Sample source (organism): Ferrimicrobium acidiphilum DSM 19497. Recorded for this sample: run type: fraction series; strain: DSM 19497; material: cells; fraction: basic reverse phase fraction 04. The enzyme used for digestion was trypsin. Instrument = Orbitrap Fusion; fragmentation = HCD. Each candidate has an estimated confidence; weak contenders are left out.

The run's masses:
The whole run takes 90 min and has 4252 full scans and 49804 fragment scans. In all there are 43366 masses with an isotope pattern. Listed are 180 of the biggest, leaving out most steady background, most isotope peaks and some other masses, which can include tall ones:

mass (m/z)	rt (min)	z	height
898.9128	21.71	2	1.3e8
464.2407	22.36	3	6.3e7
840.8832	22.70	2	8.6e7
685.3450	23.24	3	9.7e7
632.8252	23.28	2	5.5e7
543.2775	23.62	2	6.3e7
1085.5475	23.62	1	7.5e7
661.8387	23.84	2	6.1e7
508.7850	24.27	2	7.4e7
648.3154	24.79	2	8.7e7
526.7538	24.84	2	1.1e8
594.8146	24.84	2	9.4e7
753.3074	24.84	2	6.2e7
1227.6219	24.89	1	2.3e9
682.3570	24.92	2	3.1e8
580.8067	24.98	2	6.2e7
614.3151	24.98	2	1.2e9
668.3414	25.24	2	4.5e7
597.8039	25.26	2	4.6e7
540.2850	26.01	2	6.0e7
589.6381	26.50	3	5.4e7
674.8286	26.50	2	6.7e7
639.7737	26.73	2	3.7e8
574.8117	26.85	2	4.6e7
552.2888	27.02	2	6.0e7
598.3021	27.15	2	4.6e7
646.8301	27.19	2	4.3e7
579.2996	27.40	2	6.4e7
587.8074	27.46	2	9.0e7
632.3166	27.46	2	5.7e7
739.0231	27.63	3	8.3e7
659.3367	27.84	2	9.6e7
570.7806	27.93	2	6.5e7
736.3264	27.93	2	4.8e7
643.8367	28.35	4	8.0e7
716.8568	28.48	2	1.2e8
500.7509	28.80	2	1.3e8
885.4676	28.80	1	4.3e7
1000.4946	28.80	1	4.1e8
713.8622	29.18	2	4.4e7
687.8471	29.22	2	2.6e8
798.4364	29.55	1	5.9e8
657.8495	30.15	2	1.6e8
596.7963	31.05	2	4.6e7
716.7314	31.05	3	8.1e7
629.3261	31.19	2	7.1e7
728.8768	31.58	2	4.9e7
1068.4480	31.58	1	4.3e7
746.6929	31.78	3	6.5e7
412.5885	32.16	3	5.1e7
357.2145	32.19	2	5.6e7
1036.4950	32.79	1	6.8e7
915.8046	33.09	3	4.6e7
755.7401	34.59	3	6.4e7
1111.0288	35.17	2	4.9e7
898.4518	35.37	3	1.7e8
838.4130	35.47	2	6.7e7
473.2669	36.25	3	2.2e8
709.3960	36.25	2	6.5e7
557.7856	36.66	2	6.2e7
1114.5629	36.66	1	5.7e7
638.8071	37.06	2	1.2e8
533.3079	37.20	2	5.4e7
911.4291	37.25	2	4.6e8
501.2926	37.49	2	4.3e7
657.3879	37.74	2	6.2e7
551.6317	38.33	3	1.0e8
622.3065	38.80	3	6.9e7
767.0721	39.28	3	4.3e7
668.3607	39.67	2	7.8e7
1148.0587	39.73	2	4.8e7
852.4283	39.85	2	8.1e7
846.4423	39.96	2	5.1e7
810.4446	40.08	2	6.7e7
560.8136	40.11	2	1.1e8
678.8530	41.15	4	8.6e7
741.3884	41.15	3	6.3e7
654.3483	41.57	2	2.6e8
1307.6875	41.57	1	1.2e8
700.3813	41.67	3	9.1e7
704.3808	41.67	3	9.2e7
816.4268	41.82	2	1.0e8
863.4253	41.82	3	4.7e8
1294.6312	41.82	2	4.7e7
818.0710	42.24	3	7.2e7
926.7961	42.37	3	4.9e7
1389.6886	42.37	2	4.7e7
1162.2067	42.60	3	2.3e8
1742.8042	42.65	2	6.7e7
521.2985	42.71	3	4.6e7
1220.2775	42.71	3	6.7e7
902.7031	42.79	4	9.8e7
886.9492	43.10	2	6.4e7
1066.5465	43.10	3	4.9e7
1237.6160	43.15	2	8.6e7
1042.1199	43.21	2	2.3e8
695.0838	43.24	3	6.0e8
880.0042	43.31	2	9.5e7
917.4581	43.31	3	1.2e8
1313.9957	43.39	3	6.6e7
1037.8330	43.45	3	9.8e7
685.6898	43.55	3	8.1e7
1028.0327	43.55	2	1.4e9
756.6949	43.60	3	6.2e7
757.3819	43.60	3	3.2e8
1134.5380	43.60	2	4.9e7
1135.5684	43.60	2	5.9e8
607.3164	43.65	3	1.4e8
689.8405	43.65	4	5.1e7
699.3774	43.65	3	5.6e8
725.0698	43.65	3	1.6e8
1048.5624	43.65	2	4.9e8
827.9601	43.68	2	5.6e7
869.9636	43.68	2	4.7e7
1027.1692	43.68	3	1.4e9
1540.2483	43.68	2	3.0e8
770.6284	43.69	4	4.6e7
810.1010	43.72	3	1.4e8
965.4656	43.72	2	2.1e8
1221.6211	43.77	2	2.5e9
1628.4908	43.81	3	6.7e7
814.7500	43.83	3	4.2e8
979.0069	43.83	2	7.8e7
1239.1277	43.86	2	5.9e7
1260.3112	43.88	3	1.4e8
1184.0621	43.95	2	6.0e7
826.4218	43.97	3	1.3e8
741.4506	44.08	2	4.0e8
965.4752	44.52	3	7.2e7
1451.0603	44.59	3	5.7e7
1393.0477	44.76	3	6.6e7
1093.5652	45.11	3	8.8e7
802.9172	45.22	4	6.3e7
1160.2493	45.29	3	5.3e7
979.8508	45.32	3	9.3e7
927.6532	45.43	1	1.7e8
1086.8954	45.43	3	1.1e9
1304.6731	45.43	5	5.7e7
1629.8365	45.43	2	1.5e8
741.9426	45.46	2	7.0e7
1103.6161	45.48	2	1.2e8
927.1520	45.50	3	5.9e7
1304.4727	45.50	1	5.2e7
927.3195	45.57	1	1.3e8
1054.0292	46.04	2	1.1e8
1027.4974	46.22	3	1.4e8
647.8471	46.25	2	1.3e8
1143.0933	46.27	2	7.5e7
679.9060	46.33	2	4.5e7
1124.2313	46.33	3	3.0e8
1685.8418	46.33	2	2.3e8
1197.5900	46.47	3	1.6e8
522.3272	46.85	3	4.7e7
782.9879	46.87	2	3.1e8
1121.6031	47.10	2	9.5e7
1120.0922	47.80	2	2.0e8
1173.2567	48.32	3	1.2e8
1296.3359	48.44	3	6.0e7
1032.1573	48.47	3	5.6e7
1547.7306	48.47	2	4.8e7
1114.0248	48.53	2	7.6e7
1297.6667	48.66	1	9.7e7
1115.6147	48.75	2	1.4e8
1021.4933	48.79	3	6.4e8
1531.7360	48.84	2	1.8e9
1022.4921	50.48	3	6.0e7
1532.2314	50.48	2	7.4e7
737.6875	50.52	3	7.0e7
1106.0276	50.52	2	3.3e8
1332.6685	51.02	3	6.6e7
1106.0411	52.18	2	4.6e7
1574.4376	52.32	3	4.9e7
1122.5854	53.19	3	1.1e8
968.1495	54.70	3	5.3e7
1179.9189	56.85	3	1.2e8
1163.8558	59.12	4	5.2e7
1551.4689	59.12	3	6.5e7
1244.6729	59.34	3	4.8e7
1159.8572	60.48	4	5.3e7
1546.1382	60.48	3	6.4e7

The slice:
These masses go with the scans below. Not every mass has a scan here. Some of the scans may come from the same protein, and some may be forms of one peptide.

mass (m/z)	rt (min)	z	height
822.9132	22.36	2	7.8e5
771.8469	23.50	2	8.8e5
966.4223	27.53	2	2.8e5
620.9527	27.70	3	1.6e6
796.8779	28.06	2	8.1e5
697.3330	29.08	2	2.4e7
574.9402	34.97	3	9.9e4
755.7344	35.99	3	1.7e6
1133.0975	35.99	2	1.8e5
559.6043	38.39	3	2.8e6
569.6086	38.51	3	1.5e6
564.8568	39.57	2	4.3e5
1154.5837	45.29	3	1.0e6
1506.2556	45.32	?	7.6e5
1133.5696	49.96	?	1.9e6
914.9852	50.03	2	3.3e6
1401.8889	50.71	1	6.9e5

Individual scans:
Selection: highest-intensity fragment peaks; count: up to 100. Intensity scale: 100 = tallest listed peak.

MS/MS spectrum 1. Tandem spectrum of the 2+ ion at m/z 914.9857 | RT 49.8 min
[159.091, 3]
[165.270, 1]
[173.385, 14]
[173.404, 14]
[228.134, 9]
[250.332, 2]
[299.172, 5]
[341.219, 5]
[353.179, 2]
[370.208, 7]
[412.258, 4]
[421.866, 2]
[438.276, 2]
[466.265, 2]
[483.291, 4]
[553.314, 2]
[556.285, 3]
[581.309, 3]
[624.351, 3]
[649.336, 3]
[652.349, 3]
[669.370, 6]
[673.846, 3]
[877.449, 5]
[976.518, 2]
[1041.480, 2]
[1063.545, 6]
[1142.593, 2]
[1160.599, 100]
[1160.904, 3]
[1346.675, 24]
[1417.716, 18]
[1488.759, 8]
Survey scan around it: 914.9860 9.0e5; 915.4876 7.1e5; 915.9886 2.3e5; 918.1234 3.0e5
Labelled peaks: 159.09 (immonium W), 228.13 (b2), 299.17 (internal NLA), 341.22 (b3), 370.21 (internal NLAA), 412.26 (b4), 466.27 (b5-NH3), 483.29 (b5), 649.34 (y5), 652.35 (b6-NH3), 669.37 (b6), 673.85 (y11^2+), 877.45 (y7), 976.52 (y8), 1063.55 (y9), 1142.59 (y10-H2O), 1160.60 (y10), 1346.68 (y11), 1417.72 (y12), 1488.76 (y13)
Best hit: LNLAAWPSVVETMIER
Est. probability: 0.99

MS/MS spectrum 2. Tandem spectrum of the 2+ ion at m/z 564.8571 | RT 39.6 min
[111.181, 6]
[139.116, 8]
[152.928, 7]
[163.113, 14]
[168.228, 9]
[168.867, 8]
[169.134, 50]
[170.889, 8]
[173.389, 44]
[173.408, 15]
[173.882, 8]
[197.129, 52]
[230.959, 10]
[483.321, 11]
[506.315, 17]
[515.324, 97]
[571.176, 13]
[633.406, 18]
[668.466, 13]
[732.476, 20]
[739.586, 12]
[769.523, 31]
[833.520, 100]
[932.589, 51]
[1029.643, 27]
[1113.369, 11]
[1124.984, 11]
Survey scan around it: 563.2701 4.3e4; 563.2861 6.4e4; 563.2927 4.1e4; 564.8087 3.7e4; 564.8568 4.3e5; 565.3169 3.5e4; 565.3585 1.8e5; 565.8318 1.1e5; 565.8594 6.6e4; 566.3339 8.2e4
Labelled peaks: 169.13 (a2), 197.13 (b2), 506.32 (y9-H2O^2+), 515.32 (y9^2+), 633.41 (y5), 732.48 (y6), 769.52 (y7-CH4SO), 833.52 (y7), 932.59 (y8), 1029.64 (y9)
Best hit: VPVTVLM[Oxidation]LIK
Est. probability: 0.99

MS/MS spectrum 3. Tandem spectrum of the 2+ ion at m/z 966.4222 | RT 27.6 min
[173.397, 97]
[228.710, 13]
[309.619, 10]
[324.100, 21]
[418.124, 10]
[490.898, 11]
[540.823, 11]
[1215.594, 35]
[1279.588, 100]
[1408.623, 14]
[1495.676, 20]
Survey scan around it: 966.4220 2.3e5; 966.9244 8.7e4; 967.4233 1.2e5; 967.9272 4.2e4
Labelled peaks: 324.10 (b2), 1279.59 (y13), 1408.62 (y14), 1495.68 (y15)
Best hit: YC[Carbamidomethyl]LSEPDAGSDVAAM[Oxidation]TTK
Est. probability: 0.55

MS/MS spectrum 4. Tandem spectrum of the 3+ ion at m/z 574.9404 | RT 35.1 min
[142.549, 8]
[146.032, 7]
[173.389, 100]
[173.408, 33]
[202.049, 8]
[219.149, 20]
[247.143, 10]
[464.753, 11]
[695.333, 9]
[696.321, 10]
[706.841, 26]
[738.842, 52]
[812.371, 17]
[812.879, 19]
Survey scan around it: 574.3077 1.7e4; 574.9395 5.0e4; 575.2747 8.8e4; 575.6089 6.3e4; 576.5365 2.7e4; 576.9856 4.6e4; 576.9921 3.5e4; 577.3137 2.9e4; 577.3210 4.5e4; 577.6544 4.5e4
Labelled peaks: 219.15 (a2), 247.14 (b2), 695.33 (y10^2+), 706.84 (y11-CH4SO^2+), 738.84 (y11^2+), 812.37 (y12^2+), 812.88 (y12^2+ 13C)
Best hit: VFSWM[Oxidation]EWPDRPTR
Est. probability: 0.90

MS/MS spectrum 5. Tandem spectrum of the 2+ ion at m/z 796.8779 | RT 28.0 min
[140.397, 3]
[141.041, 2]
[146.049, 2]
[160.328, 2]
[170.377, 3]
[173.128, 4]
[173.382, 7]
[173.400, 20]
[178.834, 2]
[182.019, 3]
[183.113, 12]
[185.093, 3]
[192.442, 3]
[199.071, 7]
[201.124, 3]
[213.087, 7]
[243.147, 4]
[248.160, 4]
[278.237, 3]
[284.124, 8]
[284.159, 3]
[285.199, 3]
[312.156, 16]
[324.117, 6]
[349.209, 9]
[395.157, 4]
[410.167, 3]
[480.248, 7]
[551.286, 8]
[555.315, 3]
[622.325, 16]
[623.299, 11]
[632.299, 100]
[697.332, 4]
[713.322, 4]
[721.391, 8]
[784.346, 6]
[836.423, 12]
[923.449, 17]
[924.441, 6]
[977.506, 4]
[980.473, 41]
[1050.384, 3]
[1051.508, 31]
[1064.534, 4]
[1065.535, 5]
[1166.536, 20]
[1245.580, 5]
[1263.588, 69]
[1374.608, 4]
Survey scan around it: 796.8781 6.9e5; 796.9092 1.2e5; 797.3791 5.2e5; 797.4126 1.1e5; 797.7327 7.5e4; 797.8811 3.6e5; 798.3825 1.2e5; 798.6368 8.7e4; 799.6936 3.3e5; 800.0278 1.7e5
Labelled peaks: 173.13 (a2), 183.11 (b2-H2O), 185.09 (internal PD-CO), 201.12 (b2), 213.09 (internal PD), 248.16 (y2), 284.12 (internal PDA), 312.16 (b3-H2O), 349.21 (y3), 480.25 (y4), 551.29 (y5), 622.33 (y6), 623.30 (y13-H2O^2+), 632.30 (y13^2+), 721.39 (y7), 836.42 (y8), 923.45 (y9), 980.47 (y10), 1051.51 (y11), 1166.54 (y12), 1245.58 (y13-H2O), 1263.59 (y13)
Best hit: LSEPDAGSDVAAMTTK
Est. probability: 0.99

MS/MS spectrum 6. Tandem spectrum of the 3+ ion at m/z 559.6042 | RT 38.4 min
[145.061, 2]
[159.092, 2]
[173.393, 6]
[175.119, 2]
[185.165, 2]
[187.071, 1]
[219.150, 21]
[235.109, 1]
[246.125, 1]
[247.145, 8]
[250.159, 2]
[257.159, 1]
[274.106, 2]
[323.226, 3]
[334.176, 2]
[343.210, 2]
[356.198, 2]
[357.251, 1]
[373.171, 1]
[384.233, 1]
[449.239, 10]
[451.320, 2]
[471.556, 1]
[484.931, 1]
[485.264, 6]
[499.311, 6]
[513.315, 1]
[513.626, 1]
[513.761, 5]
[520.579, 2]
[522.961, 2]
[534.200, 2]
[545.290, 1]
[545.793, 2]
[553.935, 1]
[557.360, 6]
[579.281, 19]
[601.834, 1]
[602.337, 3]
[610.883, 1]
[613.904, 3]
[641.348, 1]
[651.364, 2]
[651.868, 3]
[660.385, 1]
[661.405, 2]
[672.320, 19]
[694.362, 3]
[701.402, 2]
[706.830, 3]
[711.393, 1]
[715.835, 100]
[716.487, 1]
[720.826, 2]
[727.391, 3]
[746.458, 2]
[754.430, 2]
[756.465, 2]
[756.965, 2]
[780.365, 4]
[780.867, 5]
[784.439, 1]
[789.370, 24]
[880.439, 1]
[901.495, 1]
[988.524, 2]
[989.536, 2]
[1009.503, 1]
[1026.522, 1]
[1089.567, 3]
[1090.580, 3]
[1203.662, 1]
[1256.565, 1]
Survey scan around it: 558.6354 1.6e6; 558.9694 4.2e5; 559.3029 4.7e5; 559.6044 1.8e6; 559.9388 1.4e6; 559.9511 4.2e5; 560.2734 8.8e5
Labelled peaks: 159.09 (immonium W), 175.12 (y1), 219.15 (a2), 235.11 (internal FS), 247.15 (b2), 250.16 (y4^2+), 334.18 (b3), 343.21 (y3), 356.20 (y6^2+), 449.24 (y7^2+), 499.31 (y4), 513.76 (y8^2+), 534.20 (internal SWME), 553.94 (precursor-NH3^3+), 579.28 (y9^2+), 672.32 (y10^2+), 694.36 (y6-NH3), 706.83 (y11-H2O^2+), 711.39 (y6), 715.84 (y11^2+), 780.37 (y12-H2O^2+), 780.87 (y12-H2O^2+ 13C), 789.37 (y12^2+), 880.44 (y7-NH3), 1026.52 (y8)
Best hit: VFSWMEWPDRPAR
Est. probability: 0.99
Probably mixed in: SGEVVLTSFLM[Oxidation]HPLK (3+, m/z 558.64): 145.06 (b2), 274.11 (b3), 357.25 (y3), 373.17 (b4), 641.35 (y5), 754.43 (y6), 901.50 (y7), 988.52 (y8)

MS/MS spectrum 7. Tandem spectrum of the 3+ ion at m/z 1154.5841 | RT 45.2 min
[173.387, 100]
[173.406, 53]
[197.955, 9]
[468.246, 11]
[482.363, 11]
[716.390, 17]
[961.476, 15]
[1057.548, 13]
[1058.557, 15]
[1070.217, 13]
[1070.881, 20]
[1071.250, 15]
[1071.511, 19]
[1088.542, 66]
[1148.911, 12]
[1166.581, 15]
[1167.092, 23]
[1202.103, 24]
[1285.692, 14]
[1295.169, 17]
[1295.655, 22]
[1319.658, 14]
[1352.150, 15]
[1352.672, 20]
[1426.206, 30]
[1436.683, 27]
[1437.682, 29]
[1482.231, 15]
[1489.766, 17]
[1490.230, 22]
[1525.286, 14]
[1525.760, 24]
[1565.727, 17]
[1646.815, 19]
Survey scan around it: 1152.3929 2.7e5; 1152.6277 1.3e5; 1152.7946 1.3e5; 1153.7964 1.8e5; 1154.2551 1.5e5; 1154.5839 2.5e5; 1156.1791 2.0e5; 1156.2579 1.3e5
Labelled peaks: 716.39 (y5), 1088.54 (y17^2+), 1148.91 (precursor-NH3^3+), 1166.58 (y19^2+), 1167.09 (y19^2+ 13C), 1202.10 (y20^2+), 1295.17 (y22^2+), 1352.67 (y23^2+), 1426.21 (y24^2+), 1436.68 (y11), 1437.68 (y11 13C), 1490.23 (y25^2+), 1525.76 (y26^2+), 1565.73 (y12)
Best hit: LGQLAQFN[Deamidated]SVAGVPWTLIEPNEQHDWINQR
Est. probability: 0.85

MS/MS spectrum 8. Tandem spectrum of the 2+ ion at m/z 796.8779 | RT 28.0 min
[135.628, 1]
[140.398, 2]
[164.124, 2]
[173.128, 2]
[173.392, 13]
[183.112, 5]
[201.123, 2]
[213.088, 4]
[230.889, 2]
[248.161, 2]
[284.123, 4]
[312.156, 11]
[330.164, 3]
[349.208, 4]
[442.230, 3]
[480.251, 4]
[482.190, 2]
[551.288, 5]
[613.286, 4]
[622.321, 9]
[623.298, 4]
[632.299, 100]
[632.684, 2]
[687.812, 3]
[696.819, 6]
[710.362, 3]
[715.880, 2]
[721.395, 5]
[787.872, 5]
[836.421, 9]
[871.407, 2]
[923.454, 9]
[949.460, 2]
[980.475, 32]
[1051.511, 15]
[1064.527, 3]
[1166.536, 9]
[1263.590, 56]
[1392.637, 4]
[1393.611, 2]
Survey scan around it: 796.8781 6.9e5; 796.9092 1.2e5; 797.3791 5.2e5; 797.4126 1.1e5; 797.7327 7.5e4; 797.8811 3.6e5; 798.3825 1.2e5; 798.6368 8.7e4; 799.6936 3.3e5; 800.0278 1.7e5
The same precursor as scan 5 and at about the same time. Shared peaks include that scan's y7, y8, y9, y10, y11, y12, y13 and y13^2+.
Labelled peaks: 173.13 (a2), 183.11 (b2-H2O), 201.12 (b2), 213.09 (internal PD), 248.16 (y2), 284.12 (internal PDA), 312.16 (b3-H2O), 330.16 (b3), 349.21 (y3), 480.25 (y4), 551.29 (y5), 613.29 (b6), 622.32 (y6), 623.30 (y13-H2O^2+), 632.30 (y13^2+), 687.81 (y14-H2O^2+), 696.82 (y14^2+), 721.40 (y7), 787.87 (precursor-H2O^2+), 836.42 (y8), 923.45 (y9), 980.48 (y10), 1051.51 (y11), 1166.54 (y12), 1263.59 (y13), 1392.64 (y14)
Best hit: LSEPDAGSDVAAMTTK
Est. probability: 0.99

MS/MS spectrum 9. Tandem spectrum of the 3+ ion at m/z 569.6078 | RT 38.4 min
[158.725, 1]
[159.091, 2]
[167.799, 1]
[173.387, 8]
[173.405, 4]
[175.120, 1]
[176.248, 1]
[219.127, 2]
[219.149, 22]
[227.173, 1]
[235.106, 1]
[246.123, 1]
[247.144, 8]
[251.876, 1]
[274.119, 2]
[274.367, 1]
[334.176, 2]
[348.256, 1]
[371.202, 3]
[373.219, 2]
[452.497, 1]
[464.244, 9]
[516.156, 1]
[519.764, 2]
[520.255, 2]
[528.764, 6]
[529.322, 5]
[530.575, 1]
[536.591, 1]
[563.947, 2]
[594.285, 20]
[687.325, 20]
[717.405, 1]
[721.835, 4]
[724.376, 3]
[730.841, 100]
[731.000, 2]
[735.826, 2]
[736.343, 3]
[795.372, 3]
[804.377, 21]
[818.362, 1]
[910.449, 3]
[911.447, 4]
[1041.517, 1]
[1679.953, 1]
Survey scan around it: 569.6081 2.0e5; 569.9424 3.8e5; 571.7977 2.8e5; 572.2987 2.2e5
Against scan 4, this peptide measures about 16.00 Da lighter. The peaks in common include scan 4's b2. Moved by the same mass, divided by the ion's charge: scan 4's y10^2+ to 687.33, y11^2+ to 730.84, y12^2+ to 804.38.
Labelled peaks: 159.09 (immonium W), 175.12 (y1), 219.15 (a2), 235.11 (internal FS), 246.12 (internal SW-CO), 247.14 (b2), 274.12 (internal SW), 334.18 (b3), 371.20 (y6^2+), 373.22 (y3), 464.24 (y7^2+), 519.76 (y8-H2O^2+), 520.26 (b4), 528.76 (y8^2+), 529.32 (y4), 594.29 (y9^2+), 687.33 (y10^2+), 721.84 (y11-H2O^2+), 724.38 (y6-NH3), 730.84 (y11^2+), 795.37 (y12-H2O^2+), 804.38 (y12^2+), 910.45 (y7-NH3)
Best hit: VFSWMEWPDRPTR
Est. probability: 0.99

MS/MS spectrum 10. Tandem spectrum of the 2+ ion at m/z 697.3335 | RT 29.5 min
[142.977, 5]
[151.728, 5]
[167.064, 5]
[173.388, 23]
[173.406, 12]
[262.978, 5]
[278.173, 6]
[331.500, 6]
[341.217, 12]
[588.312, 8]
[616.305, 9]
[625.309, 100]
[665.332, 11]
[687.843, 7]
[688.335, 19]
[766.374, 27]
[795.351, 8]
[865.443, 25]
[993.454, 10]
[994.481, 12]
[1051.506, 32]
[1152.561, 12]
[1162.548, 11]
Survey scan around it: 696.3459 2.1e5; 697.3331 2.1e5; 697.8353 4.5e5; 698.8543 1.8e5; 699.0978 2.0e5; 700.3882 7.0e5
Labelled peaks: 616.31 (y11-H2O^2+), 625.31 (y11^2+), 665.33 (y5), 688.34 (precursor-H2O^2+), 766.37 (y6), 865.44 (y7), 994.48 (y8), 1051.51 (y9), 1152.56 (y10)
Best hit: GSPTGEVTFDEVR
Est. probability: 0.99

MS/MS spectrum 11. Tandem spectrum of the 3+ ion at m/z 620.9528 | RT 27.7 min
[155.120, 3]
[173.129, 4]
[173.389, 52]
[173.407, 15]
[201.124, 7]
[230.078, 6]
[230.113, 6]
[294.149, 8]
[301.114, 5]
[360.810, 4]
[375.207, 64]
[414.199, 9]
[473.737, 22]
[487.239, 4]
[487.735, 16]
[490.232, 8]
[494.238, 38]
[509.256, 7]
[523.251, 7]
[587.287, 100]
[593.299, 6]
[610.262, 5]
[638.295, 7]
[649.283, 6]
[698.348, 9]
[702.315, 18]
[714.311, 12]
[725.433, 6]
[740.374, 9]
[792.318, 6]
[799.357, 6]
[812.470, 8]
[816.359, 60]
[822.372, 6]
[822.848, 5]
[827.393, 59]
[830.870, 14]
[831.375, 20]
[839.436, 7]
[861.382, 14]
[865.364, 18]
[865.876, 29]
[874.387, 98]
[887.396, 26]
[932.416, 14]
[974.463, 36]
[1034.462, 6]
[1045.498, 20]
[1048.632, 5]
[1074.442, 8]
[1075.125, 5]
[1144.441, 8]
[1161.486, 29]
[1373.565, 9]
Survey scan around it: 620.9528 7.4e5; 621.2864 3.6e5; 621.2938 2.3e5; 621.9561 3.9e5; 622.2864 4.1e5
Labelled peaks: 173.13 (a2), 201.12 (b2), 230.08 (internal ND), 294.15 (y5^2+), 301.11 (internal AND), 375.21 (y3), 414.20 (b7^2+), 487.74 (b8^2+), 490.23 (y4), 523.25 (b9^2+), 587.29 (y5), 698.35 (b6), 702.32 (y6), 816.36 (y7), 827.39 (b7), 830.87 (y14^2+), 831.38 (y14^2+ 13C), 865.88 (y15-NH3^2+), 874.39 (y15^2+), 887.40 (y8), 974.46 (b8), 1034.46 (y9), 1045.50 (b9)
Best hit: ISDRPEEFANDPDPMK
Est. probability: 0.99

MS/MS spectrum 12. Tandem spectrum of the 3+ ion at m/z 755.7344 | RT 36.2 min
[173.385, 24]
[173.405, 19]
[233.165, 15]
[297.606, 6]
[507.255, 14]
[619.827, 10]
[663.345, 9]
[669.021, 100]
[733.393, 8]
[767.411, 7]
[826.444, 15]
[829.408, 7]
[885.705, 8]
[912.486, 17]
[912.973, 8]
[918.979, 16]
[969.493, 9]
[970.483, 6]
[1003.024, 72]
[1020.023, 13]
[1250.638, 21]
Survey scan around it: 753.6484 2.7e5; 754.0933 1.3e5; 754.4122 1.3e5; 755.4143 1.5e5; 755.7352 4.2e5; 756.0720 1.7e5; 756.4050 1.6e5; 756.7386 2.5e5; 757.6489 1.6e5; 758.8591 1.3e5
Labelled peaks: 233.17 (a2), 507.26 (y5), 669.02 (y20^3+), 733.39 (y14^2+), 767.41 (y7), 826.44 (y16^2+), 918.98 (y18^2+), 1003.02 (y20^2+), 1250.64 (y12)
Best hit: FIPAGQSVSKPAIDSFLSASSR
Est. probability: 0.90

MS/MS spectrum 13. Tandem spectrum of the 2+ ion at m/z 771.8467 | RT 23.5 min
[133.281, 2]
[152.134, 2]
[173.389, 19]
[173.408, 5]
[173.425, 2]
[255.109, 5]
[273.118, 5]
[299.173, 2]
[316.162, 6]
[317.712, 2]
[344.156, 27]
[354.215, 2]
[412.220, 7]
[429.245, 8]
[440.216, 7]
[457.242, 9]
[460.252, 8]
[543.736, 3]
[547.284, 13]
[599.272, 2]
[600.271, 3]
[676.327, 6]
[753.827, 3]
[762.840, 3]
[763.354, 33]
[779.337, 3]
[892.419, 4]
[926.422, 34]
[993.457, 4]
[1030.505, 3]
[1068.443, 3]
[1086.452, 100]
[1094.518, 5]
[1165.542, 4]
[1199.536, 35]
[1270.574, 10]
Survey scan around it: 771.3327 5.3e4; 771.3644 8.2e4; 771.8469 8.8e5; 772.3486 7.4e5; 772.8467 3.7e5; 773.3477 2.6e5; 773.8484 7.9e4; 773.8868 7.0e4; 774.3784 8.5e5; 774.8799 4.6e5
Labelled peaks: 255.11 (b3-H2O), 273.12 (b3), 299.17 (internal NAI), 316.16 (a4), 344.16 (b4), 429.25 (a5), 440.22 (b5-NH3), 457.24 (b5), 460.25 (y4), 547.28 (y5), 600.27 (y10^2+), 676.33 (y6), 762.84 (precursor-H2O^2+), 763.35 (y7), 926.42 (y8), 1068.44 (y9-H2O), 1086.45 (y9), 1199.54 (y10), 1270.57 (y11)
Best hit: GTNAIC[Carbamidomethyl]YSESPTSR
Est. probability: 0.99

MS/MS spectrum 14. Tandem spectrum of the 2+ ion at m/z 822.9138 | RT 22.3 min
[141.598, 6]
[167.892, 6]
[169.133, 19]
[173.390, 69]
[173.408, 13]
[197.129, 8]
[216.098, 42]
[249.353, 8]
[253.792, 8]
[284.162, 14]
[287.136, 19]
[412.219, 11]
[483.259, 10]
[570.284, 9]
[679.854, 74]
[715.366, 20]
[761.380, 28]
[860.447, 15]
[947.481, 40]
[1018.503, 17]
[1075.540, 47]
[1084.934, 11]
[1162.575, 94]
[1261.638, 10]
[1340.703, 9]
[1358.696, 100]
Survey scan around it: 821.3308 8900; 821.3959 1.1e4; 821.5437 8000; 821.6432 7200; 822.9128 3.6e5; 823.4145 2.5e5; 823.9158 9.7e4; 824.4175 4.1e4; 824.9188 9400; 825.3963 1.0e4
Labelled peaks: 169.13 (internal PV-CO), 197.13 (internal PV), 216.10 (b3), 284.16 (internal PVS), 287.14 (b4), 412.22 (internal PVSGA), 483.26 (b6), 570.28 (b7), 679.85 (y14^2+), 715.37 (y15^2+), 761.38 (y7), 860.45 (y8), 947.48 (y9), 1075.54 (y11), 1162.58 (y12), 1261.64 (y13), 1358.70 (y14)
Best hit: SGAAPVSGASVGQVNESK
Est. probability: 0.99

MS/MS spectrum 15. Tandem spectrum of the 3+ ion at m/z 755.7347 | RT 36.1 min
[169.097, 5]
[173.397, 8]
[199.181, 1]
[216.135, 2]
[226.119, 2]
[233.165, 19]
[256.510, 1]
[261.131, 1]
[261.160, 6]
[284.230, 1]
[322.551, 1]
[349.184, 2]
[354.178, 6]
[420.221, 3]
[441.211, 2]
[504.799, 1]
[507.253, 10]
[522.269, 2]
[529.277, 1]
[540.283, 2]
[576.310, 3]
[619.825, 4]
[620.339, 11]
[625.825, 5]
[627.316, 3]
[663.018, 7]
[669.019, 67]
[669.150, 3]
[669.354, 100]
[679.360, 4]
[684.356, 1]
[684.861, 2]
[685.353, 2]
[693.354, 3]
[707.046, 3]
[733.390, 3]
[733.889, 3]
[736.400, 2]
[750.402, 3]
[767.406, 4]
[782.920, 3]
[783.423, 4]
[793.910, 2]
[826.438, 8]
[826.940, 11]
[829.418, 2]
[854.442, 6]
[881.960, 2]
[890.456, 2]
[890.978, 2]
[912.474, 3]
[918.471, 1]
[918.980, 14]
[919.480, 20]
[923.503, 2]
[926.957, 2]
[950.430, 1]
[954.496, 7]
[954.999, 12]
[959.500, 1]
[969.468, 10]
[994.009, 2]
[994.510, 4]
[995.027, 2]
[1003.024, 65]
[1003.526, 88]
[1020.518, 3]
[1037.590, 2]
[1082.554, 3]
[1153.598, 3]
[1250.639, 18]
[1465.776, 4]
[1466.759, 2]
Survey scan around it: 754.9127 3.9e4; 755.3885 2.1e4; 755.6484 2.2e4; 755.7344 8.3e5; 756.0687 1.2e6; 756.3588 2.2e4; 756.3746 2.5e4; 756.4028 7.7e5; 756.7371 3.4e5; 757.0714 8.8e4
Same precursor as scan 12 and at about the same time. Shared peaks include scan 12's y5, y7, y12, y14^2+, y16^2+, y18^2+, y20^2+ and y20^3+.
Labelled peaks: 226.12 (internal PAG), 233.17 (a2), 261.16 (b2), 349.18 (y3), 354.18 (internal PAGQ), 420.22 (y4), 441.21 (internal PAGQS), 507.25 (y5), 540.28 (internal PAGQSV), 620.34 (y6), 625.83 (y12^2+), 669.02 (y20^3+), 669.35 (y20^3+ 13C), 733.39 (y14^2+), 733.89 (y14^2+ 13C), 767.41 (y7), 782.92 (y15^2+), 783.42 (y15^2+ 13C), 826.44 (y16^2+), 826.94 (y16^2+ 13C), 854.44 (y8), 881.96 (y17-NH3^2+), 890.46 (y17^2+), 918.98 (y18^2+), 919.48 (y18^2+ 13C), 923.50 (b18^2+), 954.50 (y19^2+), 955.00 (y19^2+ 13C), 969.47 (y9), 994.01 (b20-NH3^2+), 994.51 (y20-NH3^2+), 1003.02 (y20^2+), 1003.53 (y20^2+ 13C), 1082.55 (y10), 1153.60 (y11), 1250.64 (y12), 1465.78 (y14)
Best hit: FIPAGQSVSKPAIDSFLSASSR
Est. probability: 0.99

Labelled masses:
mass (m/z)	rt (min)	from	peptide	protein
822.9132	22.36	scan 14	SGAAPVSGASVGQVNESK	Uncharacterized protein (A0A0D8FVZ7)
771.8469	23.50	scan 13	GTNAIC[Carbamidomethyl]YSESPTSR	Uncharacterized protein (A0A0D8FVZ7)
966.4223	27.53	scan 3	YC[Carbamidomethyl]LSEPDAGSDVAAM[Oxidation]TTK (uncertain)	acdA3, if the peptide is right
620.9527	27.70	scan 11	ISDRPEEFANDPDPMK	a variant or close relative of Type I restriction enzyme EcoKI subunit R (A0A0D8FT05)
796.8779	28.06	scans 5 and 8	LSEPDAGSDVAAMTTK	acdA3
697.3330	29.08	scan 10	GSPTGEVTFDEVR	acdA3
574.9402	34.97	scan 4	VFSWM[Oxidation]EWPDRPTR	a variant or close relative of Type I restriction enzyme EcoKI subunit R (A0A0D8FT05)
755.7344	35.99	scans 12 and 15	FIPAGQSVSKPAIDSFLSASSR	Type I restriction enzyme EcoKI subunit R (A0A0D8FT05)
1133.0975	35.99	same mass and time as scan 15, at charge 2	FIPAGQSVSKPAIDSFLSASSR	Type I restriction enzyme EcoKI subunit R (A0A0D8FT05)
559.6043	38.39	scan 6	VFSWMEWPDRPAR	Type I restriction enzyme EcoKI subunit R (A0A0D8FT05)
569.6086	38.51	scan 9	VFSWMEWPDRPTR	a variant or close relative of Type I restriction enzyme EcoKI subunit R (A0A0D8FT05)
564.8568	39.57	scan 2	VPVTVLM[Oxidation]LIK	a variant or close relative of Type I restriction enzyme EcoKI subunit R (A0A0D8FT05)
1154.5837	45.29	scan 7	LGQLAQFN[Deamidated]SVAGVPWTLIEPNEQHDWINQR	Type I restriction enzyme EcoKI subunit R (A0A0D8FT05)
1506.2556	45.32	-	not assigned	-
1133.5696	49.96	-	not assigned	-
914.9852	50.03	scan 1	LNLAAWPSVVETMIER	patB
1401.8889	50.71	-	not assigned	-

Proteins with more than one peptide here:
- Scans 2, 4, 6, 7, 9, 11, 12 and 15: 6 peptides of Type I restriction enzyme EcoKI subunit R (FEAC_19760, A0A0D8FT05) or of its close relatives.
- Scans 5, 8 and 10: 2 peptides of Acyl-CoA dehydrogenase (acdA3, A0A0D8FWK1). These scans cover residues 145-160 and 225-237 of its 402 residues. Scan 3 may belong here too.
- Scans 13 and 14: 2 peptides of Uncharacterized protein (FEAC_09070, A0A0D8FVZ7). These scans cover residues 31-48 and 202-215 of its 219 residues.